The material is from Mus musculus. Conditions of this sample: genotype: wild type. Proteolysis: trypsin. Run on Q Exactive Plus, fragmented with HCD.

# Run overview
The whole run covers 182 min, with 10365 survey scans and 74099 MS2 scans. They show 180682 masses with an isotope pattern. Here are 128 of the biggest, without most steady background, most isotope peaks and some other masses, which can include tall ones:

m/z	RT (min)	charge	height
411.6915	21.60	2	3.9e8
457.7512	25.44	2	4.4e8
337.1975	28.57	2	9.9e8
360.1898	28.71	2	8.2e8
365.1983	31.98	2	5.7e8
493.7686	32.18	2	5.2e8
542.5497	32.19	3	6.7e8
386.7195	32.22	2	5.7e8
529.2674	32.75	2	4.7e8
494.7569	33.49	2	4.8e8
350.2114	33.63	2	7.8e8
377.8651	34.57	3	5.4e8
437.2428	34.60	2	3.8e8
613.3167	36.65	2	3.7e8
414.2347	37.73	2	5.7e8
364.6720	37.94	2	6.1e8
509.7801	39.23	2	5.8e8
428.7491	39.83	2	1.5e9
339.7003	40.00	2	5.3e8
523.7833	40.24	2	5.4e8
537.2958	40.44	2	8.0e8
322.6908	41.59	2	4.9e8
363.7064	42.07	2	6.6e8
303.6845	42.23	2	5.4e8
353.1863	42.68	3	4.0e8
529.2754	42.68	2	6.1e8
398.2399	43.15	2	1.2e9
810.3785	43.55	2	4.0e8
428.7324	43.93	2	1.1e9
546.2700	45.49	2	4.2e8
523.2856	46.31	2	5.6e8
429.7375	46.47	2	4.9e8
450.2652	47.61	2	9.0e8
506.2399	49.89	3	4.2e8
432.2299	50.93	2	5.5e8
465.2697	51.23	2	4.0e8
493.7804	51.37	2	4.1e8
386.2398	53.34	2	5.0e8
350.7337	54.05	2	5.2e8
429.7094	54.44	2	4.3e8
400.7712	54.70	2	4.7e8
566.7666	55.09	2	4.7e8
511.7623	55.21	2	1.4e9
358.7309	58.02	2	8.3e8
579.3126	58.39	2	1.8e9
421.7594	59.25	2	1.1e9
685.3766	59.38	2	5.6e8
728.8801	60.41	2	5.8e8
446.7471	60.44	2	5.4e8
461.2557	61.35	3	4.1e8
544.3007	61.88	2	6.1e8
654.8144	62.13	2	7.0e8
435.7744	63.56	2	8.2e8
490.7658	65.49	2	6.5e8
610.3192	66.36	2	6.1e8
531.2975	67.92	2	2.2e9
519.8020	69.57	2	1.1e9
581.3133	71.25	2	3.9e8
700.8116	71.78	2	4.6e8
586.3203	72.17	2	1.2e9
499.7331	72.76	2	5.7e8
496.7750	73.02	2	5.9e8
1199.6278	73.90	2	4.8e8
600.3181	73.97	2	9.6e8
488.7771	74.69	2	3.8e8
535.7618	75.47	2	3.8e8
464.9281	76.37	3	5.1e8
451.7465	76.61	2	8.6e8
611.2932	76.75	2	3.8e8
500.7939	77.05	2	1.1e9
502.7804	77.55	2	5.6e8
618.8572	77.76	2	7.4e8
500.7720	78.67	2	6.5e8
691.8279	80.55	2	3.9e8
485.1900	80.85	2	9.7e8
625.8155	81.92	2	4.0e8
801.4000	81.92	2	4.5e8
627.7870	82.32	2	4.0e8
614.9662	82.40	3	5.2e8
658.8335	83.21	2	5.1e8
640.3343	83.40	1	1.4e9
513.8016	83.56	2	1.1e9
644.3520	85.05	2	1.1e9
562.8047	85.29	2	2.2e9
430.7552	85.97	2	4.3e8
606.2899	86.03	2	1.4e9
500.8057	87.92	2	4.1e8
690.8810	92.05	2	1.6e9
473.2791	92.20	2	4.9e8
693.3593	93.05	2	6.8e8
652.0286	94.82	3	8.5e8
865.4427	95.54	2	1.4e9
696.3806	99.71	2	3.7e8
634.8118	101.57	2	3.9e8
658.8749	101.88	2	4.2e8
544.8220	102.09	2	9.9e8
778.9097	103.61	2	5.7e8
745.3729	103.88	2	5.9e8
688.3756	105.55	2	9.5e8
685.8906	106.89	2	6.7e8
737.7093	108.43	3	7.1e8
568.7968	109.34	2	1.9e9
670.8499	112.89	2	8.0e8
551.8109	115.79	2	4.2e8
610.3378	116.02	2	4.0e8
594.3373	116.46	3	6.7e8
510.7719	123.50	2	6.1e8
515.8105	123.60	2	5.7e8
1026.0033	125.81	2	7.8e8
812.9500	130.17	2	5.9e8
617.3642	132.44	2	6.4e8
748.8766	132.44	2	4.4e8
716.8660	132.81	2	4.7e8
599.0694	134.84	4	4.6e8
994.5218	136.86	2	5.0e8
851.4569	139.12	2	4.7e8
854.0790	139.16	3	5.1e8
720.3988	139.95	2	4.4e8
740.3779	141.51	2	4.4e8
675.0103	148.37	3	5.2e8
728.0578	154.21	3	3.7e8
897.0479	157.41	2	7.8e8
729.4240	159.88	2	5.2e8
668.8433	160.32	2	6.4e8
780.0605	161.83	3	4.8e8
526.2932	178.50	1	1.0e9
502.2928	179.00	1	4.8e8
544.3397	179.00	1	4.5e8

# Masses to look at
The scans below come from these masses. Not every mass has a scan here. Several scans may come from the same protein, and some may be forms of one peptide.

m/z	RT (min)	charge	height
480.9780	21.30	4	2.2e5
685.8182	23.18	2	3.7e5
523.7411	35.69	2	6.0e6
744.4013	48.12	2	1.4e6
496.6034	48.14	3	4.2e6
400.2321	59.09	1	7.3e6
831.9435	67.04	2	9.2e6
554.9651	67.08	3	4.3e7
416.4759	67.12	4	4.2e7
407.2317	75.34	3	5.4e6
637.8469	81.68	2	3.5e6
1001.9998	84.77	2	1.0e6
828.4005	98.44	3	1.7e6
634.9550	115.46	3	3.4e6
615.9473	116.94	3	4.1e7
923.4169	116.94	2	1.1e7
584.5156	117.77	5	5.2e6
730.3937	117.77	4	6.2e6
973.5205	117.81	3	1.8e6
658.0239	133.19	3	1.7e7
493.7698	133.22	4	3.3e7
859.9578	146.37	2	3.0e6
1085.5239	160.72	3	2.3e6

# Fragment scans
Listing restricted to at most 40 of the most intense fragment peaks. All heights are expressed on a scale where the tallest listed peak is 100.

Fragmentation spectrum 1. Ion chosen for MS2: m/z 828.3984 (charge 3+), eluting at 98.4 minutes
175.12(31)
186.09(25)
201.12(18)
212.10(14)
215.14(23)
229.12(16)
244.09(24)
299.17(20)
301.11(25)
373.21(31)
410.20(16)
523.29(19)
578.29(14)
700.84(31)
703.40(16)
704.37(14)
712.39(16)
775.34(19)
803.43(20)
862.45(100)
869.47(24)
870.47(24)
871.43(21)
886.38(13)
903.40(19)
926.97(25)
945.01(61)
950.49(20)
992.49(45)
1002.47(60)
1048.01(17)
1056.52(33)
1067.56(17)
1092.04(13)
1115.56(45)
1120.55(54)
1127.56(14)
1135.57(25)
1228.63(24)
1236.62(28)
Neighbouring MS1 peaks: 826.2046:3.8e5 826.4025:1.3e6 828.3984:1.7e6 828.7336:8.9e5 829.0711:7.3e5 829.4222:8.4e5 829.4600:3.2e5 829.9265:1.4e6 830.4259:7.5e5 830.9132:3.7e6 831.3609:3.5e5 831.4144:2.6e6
Labelled peaks: 175.12 [y1] | 700.84 [y12++] | 862.45 [y15++] | 926.97 [y16++] | 992.49 [y17++] | 1056.52 [y18++] | 1092.04 [y19++] | 1120.55 [y20++] | 244.09 [b2] | 301.11 [b3]
Putative peptide: DQGAQMEPLLPTRNDEEAVVDR
Confidence: 90%
Alternatives: none in contention
Source protein: Sodium-driven chloride bicarbonate exchanger (Slc4a10, Q5DTL9)

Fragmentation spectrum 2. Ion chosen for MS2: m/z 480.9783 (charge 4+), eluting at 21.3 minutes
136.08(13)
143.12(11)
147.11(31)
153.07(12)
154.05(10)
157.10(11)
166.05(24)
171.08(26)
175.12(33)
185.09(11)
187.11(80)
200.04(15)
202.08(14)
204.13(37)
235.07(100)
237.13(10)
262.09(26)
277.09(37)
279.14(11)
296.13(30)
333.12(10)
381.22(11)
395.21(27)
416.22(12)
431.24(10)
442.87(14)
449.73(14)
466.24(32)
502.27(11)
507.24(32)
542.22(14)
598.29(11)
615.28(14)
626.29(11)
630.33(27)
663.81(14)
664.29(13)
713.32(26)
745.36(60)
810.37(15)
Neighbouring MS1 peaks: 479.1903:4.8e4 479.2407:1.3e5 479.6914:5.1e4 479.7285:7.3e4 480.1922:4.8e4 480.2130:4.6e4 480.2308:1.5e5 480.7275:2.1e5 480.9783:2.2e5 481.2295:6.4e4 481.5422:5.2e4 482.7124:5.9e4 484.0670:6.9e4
Labelled peaks: 147.11 [y1] | 204.13 [y2] | 598.29 [y5] | 713.32 [y6] | 449.73 [y8++] | 507.24 [y9++] | 615.28 [y11++] | 663.81 [y12++] | 442.87 [y12+++] | 296.13 [b3] | 395.21 [b4] | 466.24 [b5] | 187.11 [y2-NH3]
Putative peptide: ASHVAQPSEN[Deamidated]GKDEQHGK via the M+1 peak
Confidence: 90%
Alternatives: none in contention
Source protein: Membrane-bound glycerophospholipid O-acyltransferase 2 (Mboat2, Q8R3I2)

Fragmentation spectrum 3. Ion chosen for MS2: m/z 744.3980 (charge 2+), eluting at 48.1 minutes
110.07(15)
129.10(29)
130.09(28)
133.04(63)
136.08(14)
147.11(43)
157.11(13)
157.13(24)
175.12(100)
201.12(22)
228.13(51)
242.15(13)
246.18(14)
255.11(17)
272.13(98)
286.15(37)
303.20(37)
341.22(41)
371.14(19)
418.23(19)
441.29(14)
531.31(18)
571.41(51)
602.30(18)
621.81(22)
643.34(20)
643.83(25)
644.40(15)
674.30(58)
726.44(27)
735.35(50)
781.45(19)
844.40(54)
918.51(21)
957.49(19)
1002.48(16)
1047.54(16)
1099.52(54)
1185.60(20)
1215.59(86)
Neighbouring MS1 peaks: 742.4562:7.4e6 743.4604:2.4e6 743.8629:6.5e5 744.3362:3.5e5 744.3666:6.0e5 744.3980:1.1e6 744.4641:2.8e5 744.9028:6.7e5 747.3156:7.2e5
Labelled peaks: 147.11 [y1] | 246.18 [y2] | 303.20 [y3] | 418.23 [y4] | 531.31 [y5] | 644.40 [y6] | 781.45 [y7] | 918.51 [y8] | 1047.54 [y9] | 844.40 [b7] | 957.49 [b8] | 1185.60 [b10] | 621.81 [b11++] | 129.10 [y1-H2O] | 130.09 [y1-NH3] | 643.34 [y11-H2O++] | 643.83 [y11-NH3++] | 157.13 [a2] | 110.07 [imm. H]
Putative peptide: ALQQEHHIIDGVK
Confidence: 99%
Alternatives: none in contention
Source protein: SRA stem-loop-interacting RNA-binding protein, mitochondrial (Slirp, Q9D8T7)

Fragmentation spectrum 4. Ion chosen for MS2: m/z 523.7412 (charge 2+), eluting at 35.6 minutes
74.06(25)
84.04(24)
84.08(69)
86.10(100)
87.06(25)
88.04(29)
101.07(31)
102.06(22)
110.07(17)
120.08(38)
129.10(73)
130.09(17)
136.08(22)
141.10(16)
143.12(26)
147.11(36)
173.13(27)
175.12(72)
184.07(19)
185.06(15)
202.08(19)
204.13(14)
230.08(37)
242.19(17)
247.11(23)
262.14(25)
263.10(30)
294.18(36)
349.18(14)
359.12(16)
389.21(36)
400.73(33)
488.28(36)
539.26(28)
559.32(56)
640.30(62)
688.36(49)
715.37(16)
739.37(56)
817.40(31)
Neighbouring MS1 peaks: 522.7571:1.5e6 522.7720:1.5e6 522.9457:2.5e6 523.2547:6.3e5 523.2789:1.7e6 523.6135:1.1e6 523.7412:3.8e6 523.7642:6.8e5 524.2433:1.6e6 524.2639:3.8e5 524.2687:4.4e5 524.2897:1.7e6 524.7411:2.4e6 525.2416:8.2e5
Labelled peaks: 175.12 [y1] | 389.21 [y3] | 488.28 [y4] | 559.32 [y5] | 688.36 [y6] | 817.40 [y7] | 230.08 [b2] | 359.12 [b3] | 87.06 [a1] | 202.08 [a2] | 84.04 [imm. E-H2O] | 88.04 [imm. D] | 102.06 [imm. E]
Putative peptide: NDEEAVVDR
Confidence: 99%
Alternatives: none in contention
Source protein: Sodium-driven chloride bicarbonate exchanger (Slc4a10, Q5DTL9)

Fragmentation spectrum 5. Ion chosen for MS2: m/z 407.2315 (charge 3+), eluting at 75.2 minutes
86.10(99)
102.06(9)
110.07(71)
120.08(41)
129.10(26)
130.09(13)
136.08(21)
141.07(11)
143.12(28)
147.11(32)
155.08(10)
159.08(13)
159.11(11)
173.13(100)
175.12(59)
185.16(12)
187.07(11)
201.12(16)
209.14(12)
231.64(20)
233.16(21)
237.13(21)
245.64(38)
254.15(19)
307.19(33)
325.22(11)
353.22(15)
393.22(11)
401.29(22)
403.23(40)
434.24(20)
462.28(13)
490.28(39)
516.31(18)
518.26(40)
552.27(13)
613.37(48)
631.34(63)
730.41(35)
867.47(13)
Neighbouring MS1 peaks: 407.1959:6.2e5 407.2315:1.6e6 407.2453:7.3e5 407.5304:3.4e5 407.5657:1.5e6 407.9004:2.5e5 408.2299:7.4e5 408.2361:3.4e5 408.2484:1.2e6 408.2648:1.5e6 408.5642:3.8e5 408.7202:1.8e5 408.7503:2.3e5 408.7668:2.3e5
Labelled peaks: 175.12 [y1] | 403.23 [y3] | 518.26 [y4] | 631.34 [y5] | 730.41 [y6] | 867.47 [y7] | 434.24 [y7++] | 155.08 [b2] | 254.15 [b3] | 353.22 [b4] | 490.28 [b5] | 245.64 [b5++] | 325.22 [a4] | 462.28 [a5] | 209.14 [VH-CO internal] | 237.13 [VH internal] | 393.22 [GVVH internal] | 86.10 [imm. L/I] | 110.07 [imm. H]
Putative peptide: PGVVHVIDIDR
Confidence: 99%
Alternatives: none in contention
Source protein: Aquaporin-4 (Aqp4, P55088)

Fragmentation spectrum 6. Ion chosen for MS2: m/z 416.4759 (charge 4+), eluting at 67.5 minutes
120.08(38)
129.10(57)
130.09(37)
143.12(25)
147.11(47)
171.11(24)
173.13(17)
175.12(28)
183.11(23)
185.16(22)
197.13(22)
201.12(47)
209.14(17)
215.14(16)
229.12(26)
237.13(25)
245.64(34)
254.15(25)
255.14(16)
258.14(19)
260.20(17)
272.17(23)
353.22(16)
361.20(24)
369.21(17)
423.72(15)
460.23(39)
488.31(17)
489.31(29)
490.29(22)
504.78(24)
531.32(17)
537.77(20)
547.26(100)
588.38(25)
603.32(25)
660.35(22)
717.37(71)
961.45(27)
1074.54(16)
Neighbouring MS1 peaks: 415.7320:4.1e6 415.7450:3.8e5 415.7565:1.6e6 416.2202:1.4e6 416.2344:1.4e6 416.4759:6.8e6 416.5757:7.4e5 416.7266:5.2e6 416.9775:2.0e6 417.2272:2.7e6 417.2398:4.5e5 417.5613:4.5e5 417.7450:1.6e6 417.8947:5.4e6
Compared with scan 5, the neutral mass is about 443.20 Da heavier. Shared peaks include that scan's b3, b4 and b5++. Shifted by that mass: that scan's y4 to 961.45 (y8 here), y5 to 1074.54 (y9 here).
Labelled peaks: 147.11 [y1] | 423.72 [y7++] | 961.45 [y8] | 1074.54 [y9] | 537.77 [y9++] | 254.15 [b3] | 353.22 [b4] | 245.64 [b5++] | 129.10 [y1-H2O] | 130.09 [y1-NH3] | 258.14 [y2-H2O]
Putative peptide: PGVVHVIDIDRGEEK
Confidence: 99%
Alternatives: none in contention
Source protein: Aquaporin-4 (Aqp4, P55088)

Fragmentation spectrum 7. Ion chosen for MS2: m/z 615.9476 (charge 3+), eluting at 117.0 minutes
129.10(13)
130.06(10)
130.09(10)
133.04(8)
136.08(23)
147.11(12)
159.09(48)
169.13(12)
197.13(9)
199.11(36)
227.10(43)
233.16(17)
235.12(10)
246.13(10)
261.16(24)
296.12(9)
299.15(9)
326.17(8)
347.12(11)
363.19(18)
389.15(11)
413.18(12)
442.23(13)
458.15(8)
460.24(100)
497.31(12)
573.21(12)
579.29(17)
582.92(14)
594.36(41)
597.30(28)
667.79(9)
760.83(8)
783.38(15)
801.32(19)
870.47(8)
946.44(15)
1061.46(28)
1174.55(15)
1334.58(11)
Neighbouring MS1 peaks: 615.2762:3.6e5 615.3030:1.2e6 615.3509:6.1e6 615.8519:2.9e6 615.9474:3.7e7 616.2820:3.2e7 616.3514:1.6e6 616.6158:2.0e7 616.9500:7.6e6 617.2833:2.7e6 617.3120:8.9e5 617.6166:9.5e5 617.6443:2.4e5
Labelled peaks: 147.11 [y1] | 363.19 [y3] | 460.24 [y4] | 597.30 [y5] | 299.15 [y5++] | 783.38 [y6] | 946.44 [y7] | 1061.46 [y8] | 1174.55 [y9] | 1334.58 [y10] | 667.79 [y10++] | 760.83 [y11++] | 582.92 [y13+++] | 197.13 [b2] | 326.17 [b3] | 129.10 [y1-H2O] | 130.09 [y1-NH3] | 442.23 [y4-H2O] | 579.29 [y5-H2O] | 169.13 [a2] | 199.11 [PE-CO internal] | 227.10 [PE internal] | 235.12 [HP internal] | 347.12 [WC[Carbamidomethyl] internal] | 389.15 [C[Carbamidomethyl]LD internal] | 413.18 [PEW internal] | 573.21 [PEWC[Carbamidomethyl] internal] | 801.32 [PEWC[Carbamidomethyl]LD internal] | 133.04 [imm. C(cam)] | 136.08 [imm. Y] | 159.09 [imm. W]
Putative peptide: VPEWC[Carbamidomethyl]LDYWHPSEK
Confidence: 99%
Alternatives: none in contention
Source protein: NADH dehydrogenase [ubiquinone] 1 beta subcomplex subunit 9 (Ndufb9, Q9CQJ8)

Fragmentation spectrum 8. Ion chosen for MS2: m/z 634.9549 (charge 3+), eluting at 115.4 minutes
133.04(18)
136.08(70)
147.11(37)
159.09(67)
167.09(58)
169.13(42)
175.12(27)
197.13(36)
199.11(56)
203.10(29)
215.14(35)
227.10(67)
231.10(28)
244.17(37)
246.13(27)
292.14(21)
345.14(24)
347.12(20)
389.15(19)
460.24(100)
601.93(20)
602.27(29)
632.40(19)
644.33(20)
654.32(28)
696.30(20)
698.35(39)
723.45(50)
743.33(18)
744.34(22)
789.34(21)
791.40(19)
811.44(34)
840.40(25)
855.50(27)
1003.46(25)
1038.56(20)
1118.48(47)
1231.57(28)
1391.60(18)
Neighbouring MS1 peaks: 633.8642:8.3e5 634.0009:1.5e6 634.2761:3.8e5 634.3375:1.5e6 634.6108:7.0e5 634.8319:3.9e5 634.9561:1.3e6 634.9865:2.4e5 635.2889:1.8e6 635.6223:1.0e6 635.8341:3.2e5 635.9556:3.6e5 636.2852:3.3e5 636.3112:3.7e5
Relative to scan 7, the neutral mass is about 57.02 Da heavier. Recurring here: that scan's b2, y1 and y4. Moved by the same mass: scan 7's y5 to 654.32, y6 to 840.40, y7 to 1003.46, y8 to 1118.48, y9 to 1231.57.
Labelled peaks: 147.11 [y1] | 460.24 [y4] | 654.32 [y5] | 840.40 [y6] | 1003.46 [y7] | 1118.48 [y8] | 1231.57 [y9] | 1391.60 [y10] | 696.30 [y10++] | 789.34 [y11++] | 601.93 [y13+++] | 197.13 [b2] | 169.13 [a2] | 199.11 [PE-CO internal] | 227.10 [PE internal] | 292.14 [H[Carbamidomethyl]P internal] | 347.12 [WC[Carbamidomethyl] internal] | 389.15 [C[Carbamidomethyl]LD internal] | 133.04 [imm. C(cam)] | 136.08 [imm. Y] | 159.09 [imm. W] | 602.27 [y13+++ isotope]
Putative peptide: VPEWC[Carbamidomethyl]LDYWH[Carbamidomethyl]PSEK
Confidence: 75%
Alternatives: none of these (25%)
Source protein: NADH dehydrogenase [ubiquinone] 1 beta subcomplex subunit 9 (Ndufb9, Q9CQJ8), if the peptide is right

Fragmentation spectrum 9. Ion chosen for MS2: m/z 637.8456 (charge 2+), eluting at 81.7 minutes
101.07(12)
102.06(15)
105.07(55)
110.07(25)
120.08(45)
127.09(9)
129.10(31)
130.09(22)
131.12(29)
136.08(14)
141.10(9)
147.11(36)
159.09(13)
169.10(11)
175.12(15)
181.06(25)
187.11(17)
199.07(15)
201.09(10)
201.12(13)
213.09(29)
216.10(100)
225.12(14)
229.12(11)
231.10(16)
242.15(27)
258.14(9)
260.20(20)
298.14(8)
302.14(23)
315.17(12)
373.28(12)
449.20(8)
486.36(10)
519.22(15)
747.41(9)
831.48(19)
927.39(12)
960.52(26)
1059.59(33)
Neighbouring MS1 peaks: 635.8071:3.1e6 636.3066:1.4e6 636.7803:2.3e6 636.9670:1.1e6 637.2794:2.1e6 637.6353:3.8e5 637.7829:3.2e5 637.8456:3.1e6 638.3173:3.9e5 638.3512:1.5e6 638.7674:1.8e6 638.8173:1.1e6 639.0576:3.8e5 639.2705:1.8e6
Labelled peaks: 147.11 [y1] | 260.20 [y2] | 373.28 [y3] | 486.36 [y4] | 831.48 [y7] | 960.52 [y8] | 1059.59 [y9] | 216.10 [b2] | 315.17 [b3] | 129.10 [y1-H2O] | 130.09 [y1-NH3] | 199.07 [b2-NH3] | 298.14 [b3-NH3] | 101.07 [imm. Q] | 102.06 [imm. E]
Putative peptide: SQVETEDLILK
Confidence: 99%
Alternatives: none in contention
Source protein: Aquaporin-4 (Aqp4, P55088)

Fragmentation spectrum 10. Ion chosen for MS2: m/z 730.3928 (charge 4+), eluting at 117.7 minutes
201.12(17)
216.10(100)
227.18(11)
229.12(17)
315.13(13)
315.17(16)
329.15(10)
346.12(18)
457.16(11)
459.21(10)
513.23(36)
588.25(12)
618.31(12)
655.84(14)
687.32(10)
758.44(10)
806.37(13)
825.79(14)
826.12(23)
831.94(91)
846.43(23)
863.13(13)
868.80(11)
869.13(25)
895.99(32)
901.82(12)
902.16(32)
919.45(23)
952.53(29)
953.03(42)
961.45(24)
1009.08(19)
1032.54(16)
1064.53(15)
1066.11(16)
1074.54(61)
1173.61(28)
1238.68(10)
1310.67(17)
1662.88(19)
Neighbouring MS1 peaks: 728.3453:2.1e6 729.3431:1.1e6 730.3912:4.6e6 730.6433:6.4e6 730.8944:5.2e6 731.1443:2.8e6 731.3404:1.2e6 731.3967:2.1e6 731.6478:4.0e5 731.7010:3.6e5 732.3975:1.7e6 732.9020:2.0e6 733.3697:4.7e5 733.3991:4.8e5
Labelled peaks: 846.43 [y7] | 961.45 [y8] | 1074.54 [y9] | 1173.61 [y10] | 1310.67 [y11] | 655.84 [y11++] | 1662.88 [y15] | 831.94 [y15++] | 895.99 [y16++] | 952.53 [y17++] | 1009.08 [y18++] | 825.79 [y22+++] | 868.80 [y23+++] | 901.82 [y24+++] | 216.10 [b2] | 315.17 [b3] | 201.12 [VE-CO internal] | 227.18 [LI internal] | 229.12 [VE internal] | 346.12 [TED internal] | 459.21 [VETE internal] | 826.12 [y22+++ isotope] | 869.13 [y23+++ isotope] | 902.16 [y24+++ isotope] | 953.03 [y17++ isotope]
Putative peptide: SQVETEDLILKPGVVHVIDIDRGEEK
Confidence: 99%
Alternatives: none in contention
Source protein: Aquaporin-4 (Aqp4, P55088)

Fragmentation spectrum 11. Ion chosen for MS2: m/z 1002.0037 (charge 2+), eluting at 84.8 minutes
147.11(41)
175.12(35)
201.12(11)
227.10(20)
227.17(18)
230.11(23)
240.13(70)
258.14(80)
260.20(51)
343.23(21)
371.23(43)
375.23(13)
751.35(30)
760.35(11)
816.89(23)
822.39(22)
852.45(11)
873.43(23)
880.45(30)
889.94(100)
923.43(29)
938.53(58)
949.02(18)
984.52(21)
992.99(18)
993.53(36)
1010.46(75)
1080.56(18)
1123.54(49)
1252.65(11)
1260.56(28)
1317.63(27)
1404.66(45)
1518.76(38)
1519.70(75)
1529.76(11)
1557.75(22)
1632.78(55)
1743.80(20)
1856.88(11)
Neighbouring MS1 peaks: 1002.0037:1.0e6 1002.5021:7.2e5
Labelled peaks: 147.11 [y1] | 260.20 [y2] | 375.23 [y3] | 751.35 [y7] | 822.39 [y8] | 923.43 [y9] | 1010.46 [y10] | 1123.54 [y11] | 1317.63 [y13] | 1404.66 [y14] | 1519.70 [y15] | 760.35 [y15++] | 1632.78 [y16] | 816.89 [y16++] | 873.43 [y17++] | 258.14 [b3] | 371.23 [b4] | 880.45 [b9] | 993.53 [b10] | 1080.56 [b11] | 1252.65 [b13] | 1743.80 [b18] | 1856.88 [b19] | 240.13 [b3-H2O] | 343.23 [a4] | 852.45 [a9] | 992.99 [prec-H2O++] | 201.12 [SI internal] | 227.17 [II internal]
Putative peptide: GSIILDSGHLSTASSSDDLK
Confidence: 99%
Alternatives: none in contention
Source protein: Unconventional myosin-XVIIIa (Myo18a, Q9JMH9)

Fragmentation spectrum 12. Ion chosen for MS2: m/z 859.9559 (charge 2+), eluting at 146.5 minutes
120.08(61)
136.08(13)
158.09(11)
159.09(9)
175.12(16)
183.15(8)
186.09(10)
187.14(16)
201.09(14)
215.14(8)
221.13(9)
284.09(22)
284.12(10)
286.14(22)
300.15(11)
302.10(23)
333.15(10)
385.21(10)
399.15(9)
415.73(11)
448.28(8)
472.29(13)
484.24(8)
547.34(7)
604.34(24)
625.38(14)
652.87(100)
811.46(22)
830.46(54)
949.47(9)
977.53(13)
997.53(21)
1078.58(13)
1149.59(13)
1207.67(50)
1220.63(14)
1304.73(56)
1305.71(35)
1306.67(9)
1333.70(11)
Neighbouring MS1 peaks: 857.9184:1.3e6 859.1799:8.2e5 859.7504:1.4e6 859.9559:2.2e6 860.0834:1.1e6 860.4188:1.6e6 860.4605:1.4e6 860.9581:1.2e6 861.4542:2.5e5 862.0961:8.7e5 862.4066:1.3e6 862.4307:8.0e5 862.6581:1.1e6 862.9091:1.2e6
Labelled peaks: 175.12 [y1] | 625.38 [y5] | 811.46 [y6] | 997.53 [y7] | 1207.67 [y9] | 604.34 [y9++] | 1304.73 [y10] | 652.87 [y10++] | 302.10 [b3] | 158.09 [y1-NH3] | 284.09 [b3-H2O] | 286.14 [GDL internal] | 159.09 [imm. W]
Putative peptide: EGDLPPLWWHIVTR
Confidence: 99%
Alternatives: none in contention
Source protein: NADH dehydrogenase [ubiquinone] 1 beta subcomplex subunit 9 (Ndufb9, Q9CQJ8)

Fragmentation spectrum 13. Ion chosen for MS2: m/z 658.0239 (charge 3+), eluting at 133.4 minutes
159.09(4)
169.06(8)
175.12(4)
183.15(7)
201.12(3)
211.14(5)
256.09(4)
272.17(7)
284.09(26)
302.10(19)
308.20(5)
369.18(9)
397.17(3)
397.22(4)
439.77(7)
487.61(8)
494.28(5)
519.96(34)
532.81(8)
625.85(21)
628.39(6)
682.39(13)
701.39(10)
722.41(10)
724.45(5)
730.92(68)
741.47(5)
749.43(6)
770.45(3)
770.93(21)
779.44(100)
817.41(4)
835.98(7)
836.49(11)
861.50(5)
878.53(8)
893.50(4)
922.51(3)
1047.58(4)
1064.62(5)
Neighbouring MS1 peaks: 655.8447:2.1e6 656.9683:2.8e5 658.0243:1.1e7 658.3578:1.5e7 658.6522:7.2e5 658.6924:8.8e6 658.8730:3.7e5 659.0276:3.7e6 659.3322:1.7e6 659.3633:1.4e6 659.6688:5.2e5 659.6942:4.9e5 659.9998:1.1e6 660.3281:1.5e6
Against scan 12, this peptide measures about 253.15 Da heavier. Shared peaks include that scan's b3 and y1. Moved by the same mass, divided by the ion's charge: that scan's y5 to 878.53 (y7 here), y6 to 1064.62 (y8 here), y9++ to 730.92 (y11++ here), y10++ to 779.44 (y12++ here).
Labelled peaks: 175.12 [y1] | 272.17 [y2] | 628.39 [y5] | 741.47 [y6] | 878.53 [y7] | 439.77 [y7++] | 1064.62 [y8] | 532.81 [y8++] | 625.85 [y9++] | 682.39 [y10++] | 730.92 [y11++] | 779.44 [y12++] | 835.98 [y13++] | 893.50 [y14++] | 302.10 [b3] | 724.45 [y6-NH3] | 861.50 [y7-NH3] | 1047.58 [y8-NH3] | 722.41 [y11-NH3++] | 770.93 [y12-NH3++] | 169.06 [b2-H2O] | 284.09 [b3-H2O] | 397.17 [b4-H2O] | 183.15 [LP-CO internal] | 201.12 [VT internal] | 211.14 [LP internal] | 308.20 [LPP internal] | 397.22 [PLW internal] | 494.28 [PPLW internal] | 817.41 [PPLWWH internal] | 159.09 [imm. W] | 836.49 [y13++ isotope]
Putative peptide: EGDLPPLWWHIVTRPR
Confidence: 99%
Alternatives: none in contention
Source protein: NADH dehydrogenase [ubiquinone] 1 beta subcomplex subunit 9 (Ndufb9, Q9CQJ8)

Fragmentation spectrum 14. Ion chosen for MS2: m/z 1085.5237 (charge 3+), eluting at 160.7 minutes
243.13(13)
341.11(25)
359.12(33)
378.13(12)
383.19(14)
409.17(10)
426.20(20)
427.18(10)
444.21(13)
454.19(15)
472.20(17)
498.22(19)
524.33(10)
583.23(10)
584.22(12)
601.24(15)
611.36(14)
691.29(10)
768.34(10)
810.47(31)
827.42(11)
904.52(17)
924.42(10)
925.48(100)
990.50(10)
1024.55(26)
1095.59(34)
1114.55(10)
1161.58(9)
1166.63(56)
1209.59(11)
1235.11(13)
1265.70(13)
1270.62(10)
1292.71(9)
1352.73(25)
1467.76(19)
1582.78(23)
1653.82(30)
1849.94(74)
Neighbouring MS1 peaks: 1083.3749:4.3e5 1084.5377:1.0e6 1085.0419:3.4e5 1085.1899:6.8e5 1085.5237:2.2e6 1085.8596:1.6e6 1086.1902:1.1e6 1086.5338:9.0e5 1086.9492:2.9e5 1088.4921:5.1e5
Labelled peaks: 524.33 [y4] | 611.36 [y5] | 810.47 [y7] | 925.48 [y8] | 1024.55 [y9] | 1095.59 [y10] | 1166.63 [y11] | 1265.70 [y12] | 1352.73 [y13] | 1467.76 [y14] | 1582.78 [y15] | 1653.82 [y16] | 827.42 [y16++] | 1849.94 [y18] | 1161.58 [y22++] | 1235.11 [y23++] | 1270.62 [y24++] | 359.12 [b3] | 472.20 [b4] | 601.24 [b5] | 341.11 [b3-H2O] | 454.19 [b4-H2O] | 583.23 [b5-H2O] | 584.22 [b5-NH3] | 768.34 [b7-NH3] | 444.21 [a4] | 243.13 [IE internal] | 378.13 [FDD internal] | 383.19 [PVAD internal] | 498.22 [PVADD internal]
Putative peptide: EDNIELAFDDLEPVADDSVAAVDQASHLVR via the M+1 peak
Confidence: 99%
Alternatives: none in contention
Source protein: Unconventional myosin-XVIIIa (Myo18a, Q9JMH9)

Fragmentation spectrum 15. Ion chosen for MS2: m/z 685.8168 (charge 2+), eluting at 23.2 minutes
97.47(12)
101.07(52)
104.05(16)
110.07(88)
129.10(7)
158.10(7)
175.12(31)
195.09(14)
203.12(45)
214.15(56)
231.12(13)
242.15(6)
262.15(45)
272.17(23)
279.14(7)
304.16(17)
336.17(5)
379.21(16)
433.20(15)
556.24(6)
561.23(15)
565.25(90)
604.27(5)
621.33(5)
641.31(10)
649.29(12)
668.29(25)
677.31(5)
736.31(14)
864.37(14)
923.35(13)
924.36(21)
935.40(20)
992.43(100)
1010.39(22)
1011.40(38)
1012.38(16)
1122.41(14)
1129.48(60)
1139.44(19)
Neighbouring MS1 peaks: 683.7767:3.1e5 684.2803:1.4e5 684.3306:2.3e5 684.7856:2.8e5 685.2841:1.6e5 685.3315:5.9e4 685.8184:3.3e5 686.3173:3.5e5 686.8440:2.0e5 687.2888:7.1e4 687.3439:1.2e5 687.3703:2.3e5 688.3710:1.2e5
Labelled peaks: 175.12 [y1] | 304.16 [y2] | 433.20 [y3] | 736.31 [y6] | 864.37 [y7] | 935.40 [y8] | 992.43 [y9] | 1129.48 [y10] | 565.25 [y10++] | 242.15 [b2] | 379.21 [b3] | 556.24 [y10-H2O++] | 101.07 [a1] | 214.15 [a2] | 677.31 [prec-NH3++] | 195.09 [HG internal] | 110.07 [imm. H]
Putative peptide: [Carbamidomethyl]-ALHGAQTSDEER
Confidence: 65%
Alternatives: none of these (35%)
Source protein: SRA stem-loop-interacting RNA-binding protein, mitochondrial (Slirp, Q9D8T7), if the peptide is right

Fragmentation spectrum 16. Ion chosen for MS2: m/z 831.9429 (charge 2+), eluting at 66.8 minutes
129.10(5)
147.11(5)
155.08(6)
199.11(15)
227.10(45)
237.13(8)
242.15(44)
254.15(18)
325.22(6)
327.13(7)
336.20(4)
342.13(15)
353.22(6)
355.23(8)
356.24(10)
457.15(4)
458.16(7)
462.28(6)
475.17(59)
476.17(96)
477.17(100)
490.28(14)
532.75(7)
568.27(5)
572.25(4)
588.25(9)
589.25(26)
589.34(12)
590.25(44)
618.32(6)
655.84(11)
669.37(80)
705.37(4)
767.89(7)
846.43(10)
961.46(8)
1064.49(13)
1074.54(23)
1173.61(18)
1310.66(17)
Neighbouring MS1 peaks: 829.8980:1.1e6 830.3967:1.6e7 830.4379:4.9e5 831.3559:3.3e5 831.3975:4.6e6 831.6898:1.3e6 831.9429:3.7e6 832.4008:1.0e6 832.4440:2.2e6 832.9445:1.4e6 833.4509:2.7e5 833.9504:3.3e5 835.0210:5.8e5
The same neutral mass as scan 6, at another charge. Recurring here: scan 6's b3, b4, y1, y8 and y9.
Labelled peaks: 147.11 [y1] | 618.32 [y5] | 846.43 [y7] | 961.46 [y8] | 1074.54 [y9] | 1173.61 [y10] | 1310.66 [y11] | 655.84 [y11++] | 705.37 [y12++] | 155.08 [b2] | 254.15 [b3] | 353.22 [b4] | 490.28 [b5] | 589.34 [b6] | 129.10 [y1-H2O] | 325.22 [a4] | 462.28 [a5] | 336.20 [VVH internal]
Putative peptide: PGVVHVIDIDRGEEK
Confidence: 99%
Alternatives: none in contention
Source protein: Aquaporin-4 (Aqp4, P55088)

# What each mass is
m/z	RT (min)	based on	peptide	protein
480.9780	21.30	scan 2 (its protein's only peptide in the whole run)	ASHVAQPSEN[Deamidated]GKDEQHGK via the M+1 peak	Mboat2 (rests on one peptide)
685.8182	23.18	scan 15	[Carbamidomethyl]-ALHGAQTSDEER (uncertain)	Slirp, if the peptide is right
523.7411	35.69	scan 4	NDEEAVVDR	Slc4a10
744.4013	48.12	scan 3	ALQQEHHIIDGVK	Slirp
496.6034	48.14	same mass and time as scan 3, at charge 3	ALQQEHHIIDGVK	Slirp
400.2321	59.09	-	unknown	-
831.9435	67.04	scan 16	PGVVHVIDIDRGEEK	Aqp4
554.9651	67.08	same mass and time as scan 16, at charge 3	PGVVHVIDIDRGEEK	Aqp4
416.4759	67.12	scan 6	PGVVHVIDIDRGEEK	Aqp4
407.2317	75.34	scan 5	PGVVHVIDIDR	Aqp4
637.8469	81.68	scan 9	SQVETEDLILK	Aqp4
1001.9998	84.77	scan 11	GSIILDSGHLSTASSSDDLK	Myo18a
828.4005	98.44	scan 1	DQGAQMEPLLPTRNDEEAVVDR	Slc4a10
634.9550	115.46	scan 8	VPEWC[Carbamidomethyl]LDYWH[Carbamidomethyl]PSEK (uncertain)	Ndufb9, if the peptide is right
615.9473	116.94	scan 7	VPEWC[Carbamidomethyl]LDYWHPSEK	Ndufb9
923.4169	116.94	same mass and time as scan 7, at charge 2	VPEWC[Carbamidomethyl]LDYWHPSEK	Ndufb9
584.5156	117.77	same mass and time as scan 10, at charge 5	SQVETEDLILKPGVVHVIDIDRGEEK	Aqp4
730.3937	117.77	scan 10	SQVETEDLILKPGVVHVIDIDRGEEK	Aqp4
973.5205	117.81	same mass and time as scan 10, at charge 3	SQVETEDLILKPGVVHVIDIDRGEEK	Aqp4
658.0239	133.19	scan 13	EGDLPPLWWHIVTRPR	Ndufb9
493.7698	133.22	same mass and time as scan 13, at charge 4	EGDLPPLWWHIVTRPR	Ndufb9
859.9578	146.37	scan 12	EGDLPPLWWHIVTR	Ndufb9
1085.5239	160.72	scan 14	EDNIELAFDDLEPVADDSVAAVDQASHLVR via the M+1 peak	Myo18a

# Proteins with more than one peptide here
- Scans 1 and 4: 2 peptides of Sodium-driven chloride bicarbonate exchanger (Slc4a10, Q5DTL9). These scans cover residues 5-26 of its 1118 residues.
- Scans 5, 6, 9, 10 and 16: 4 peptides of Aquaporin-4 (Aqp4, P55088). These scans cover residues 285-310 of its 323 residues.
- Scans 7, 12 and 13: 3 peptides of NADH dehydrogenase [ubiquinone] 1 beta subcomplex subunit 9 (Ndufb9, Q9CQJ8). These scans cover residues 99-112 and 160-175 of its 179 residues. Scan 8 may belong here too.
- Scans 11 and 14: 2 peptides of Unconventional myosin-XVIIIa (Myo18a, Q9JMH9). These scans cover residues 88-107 and 835-864 of its 2050 residues.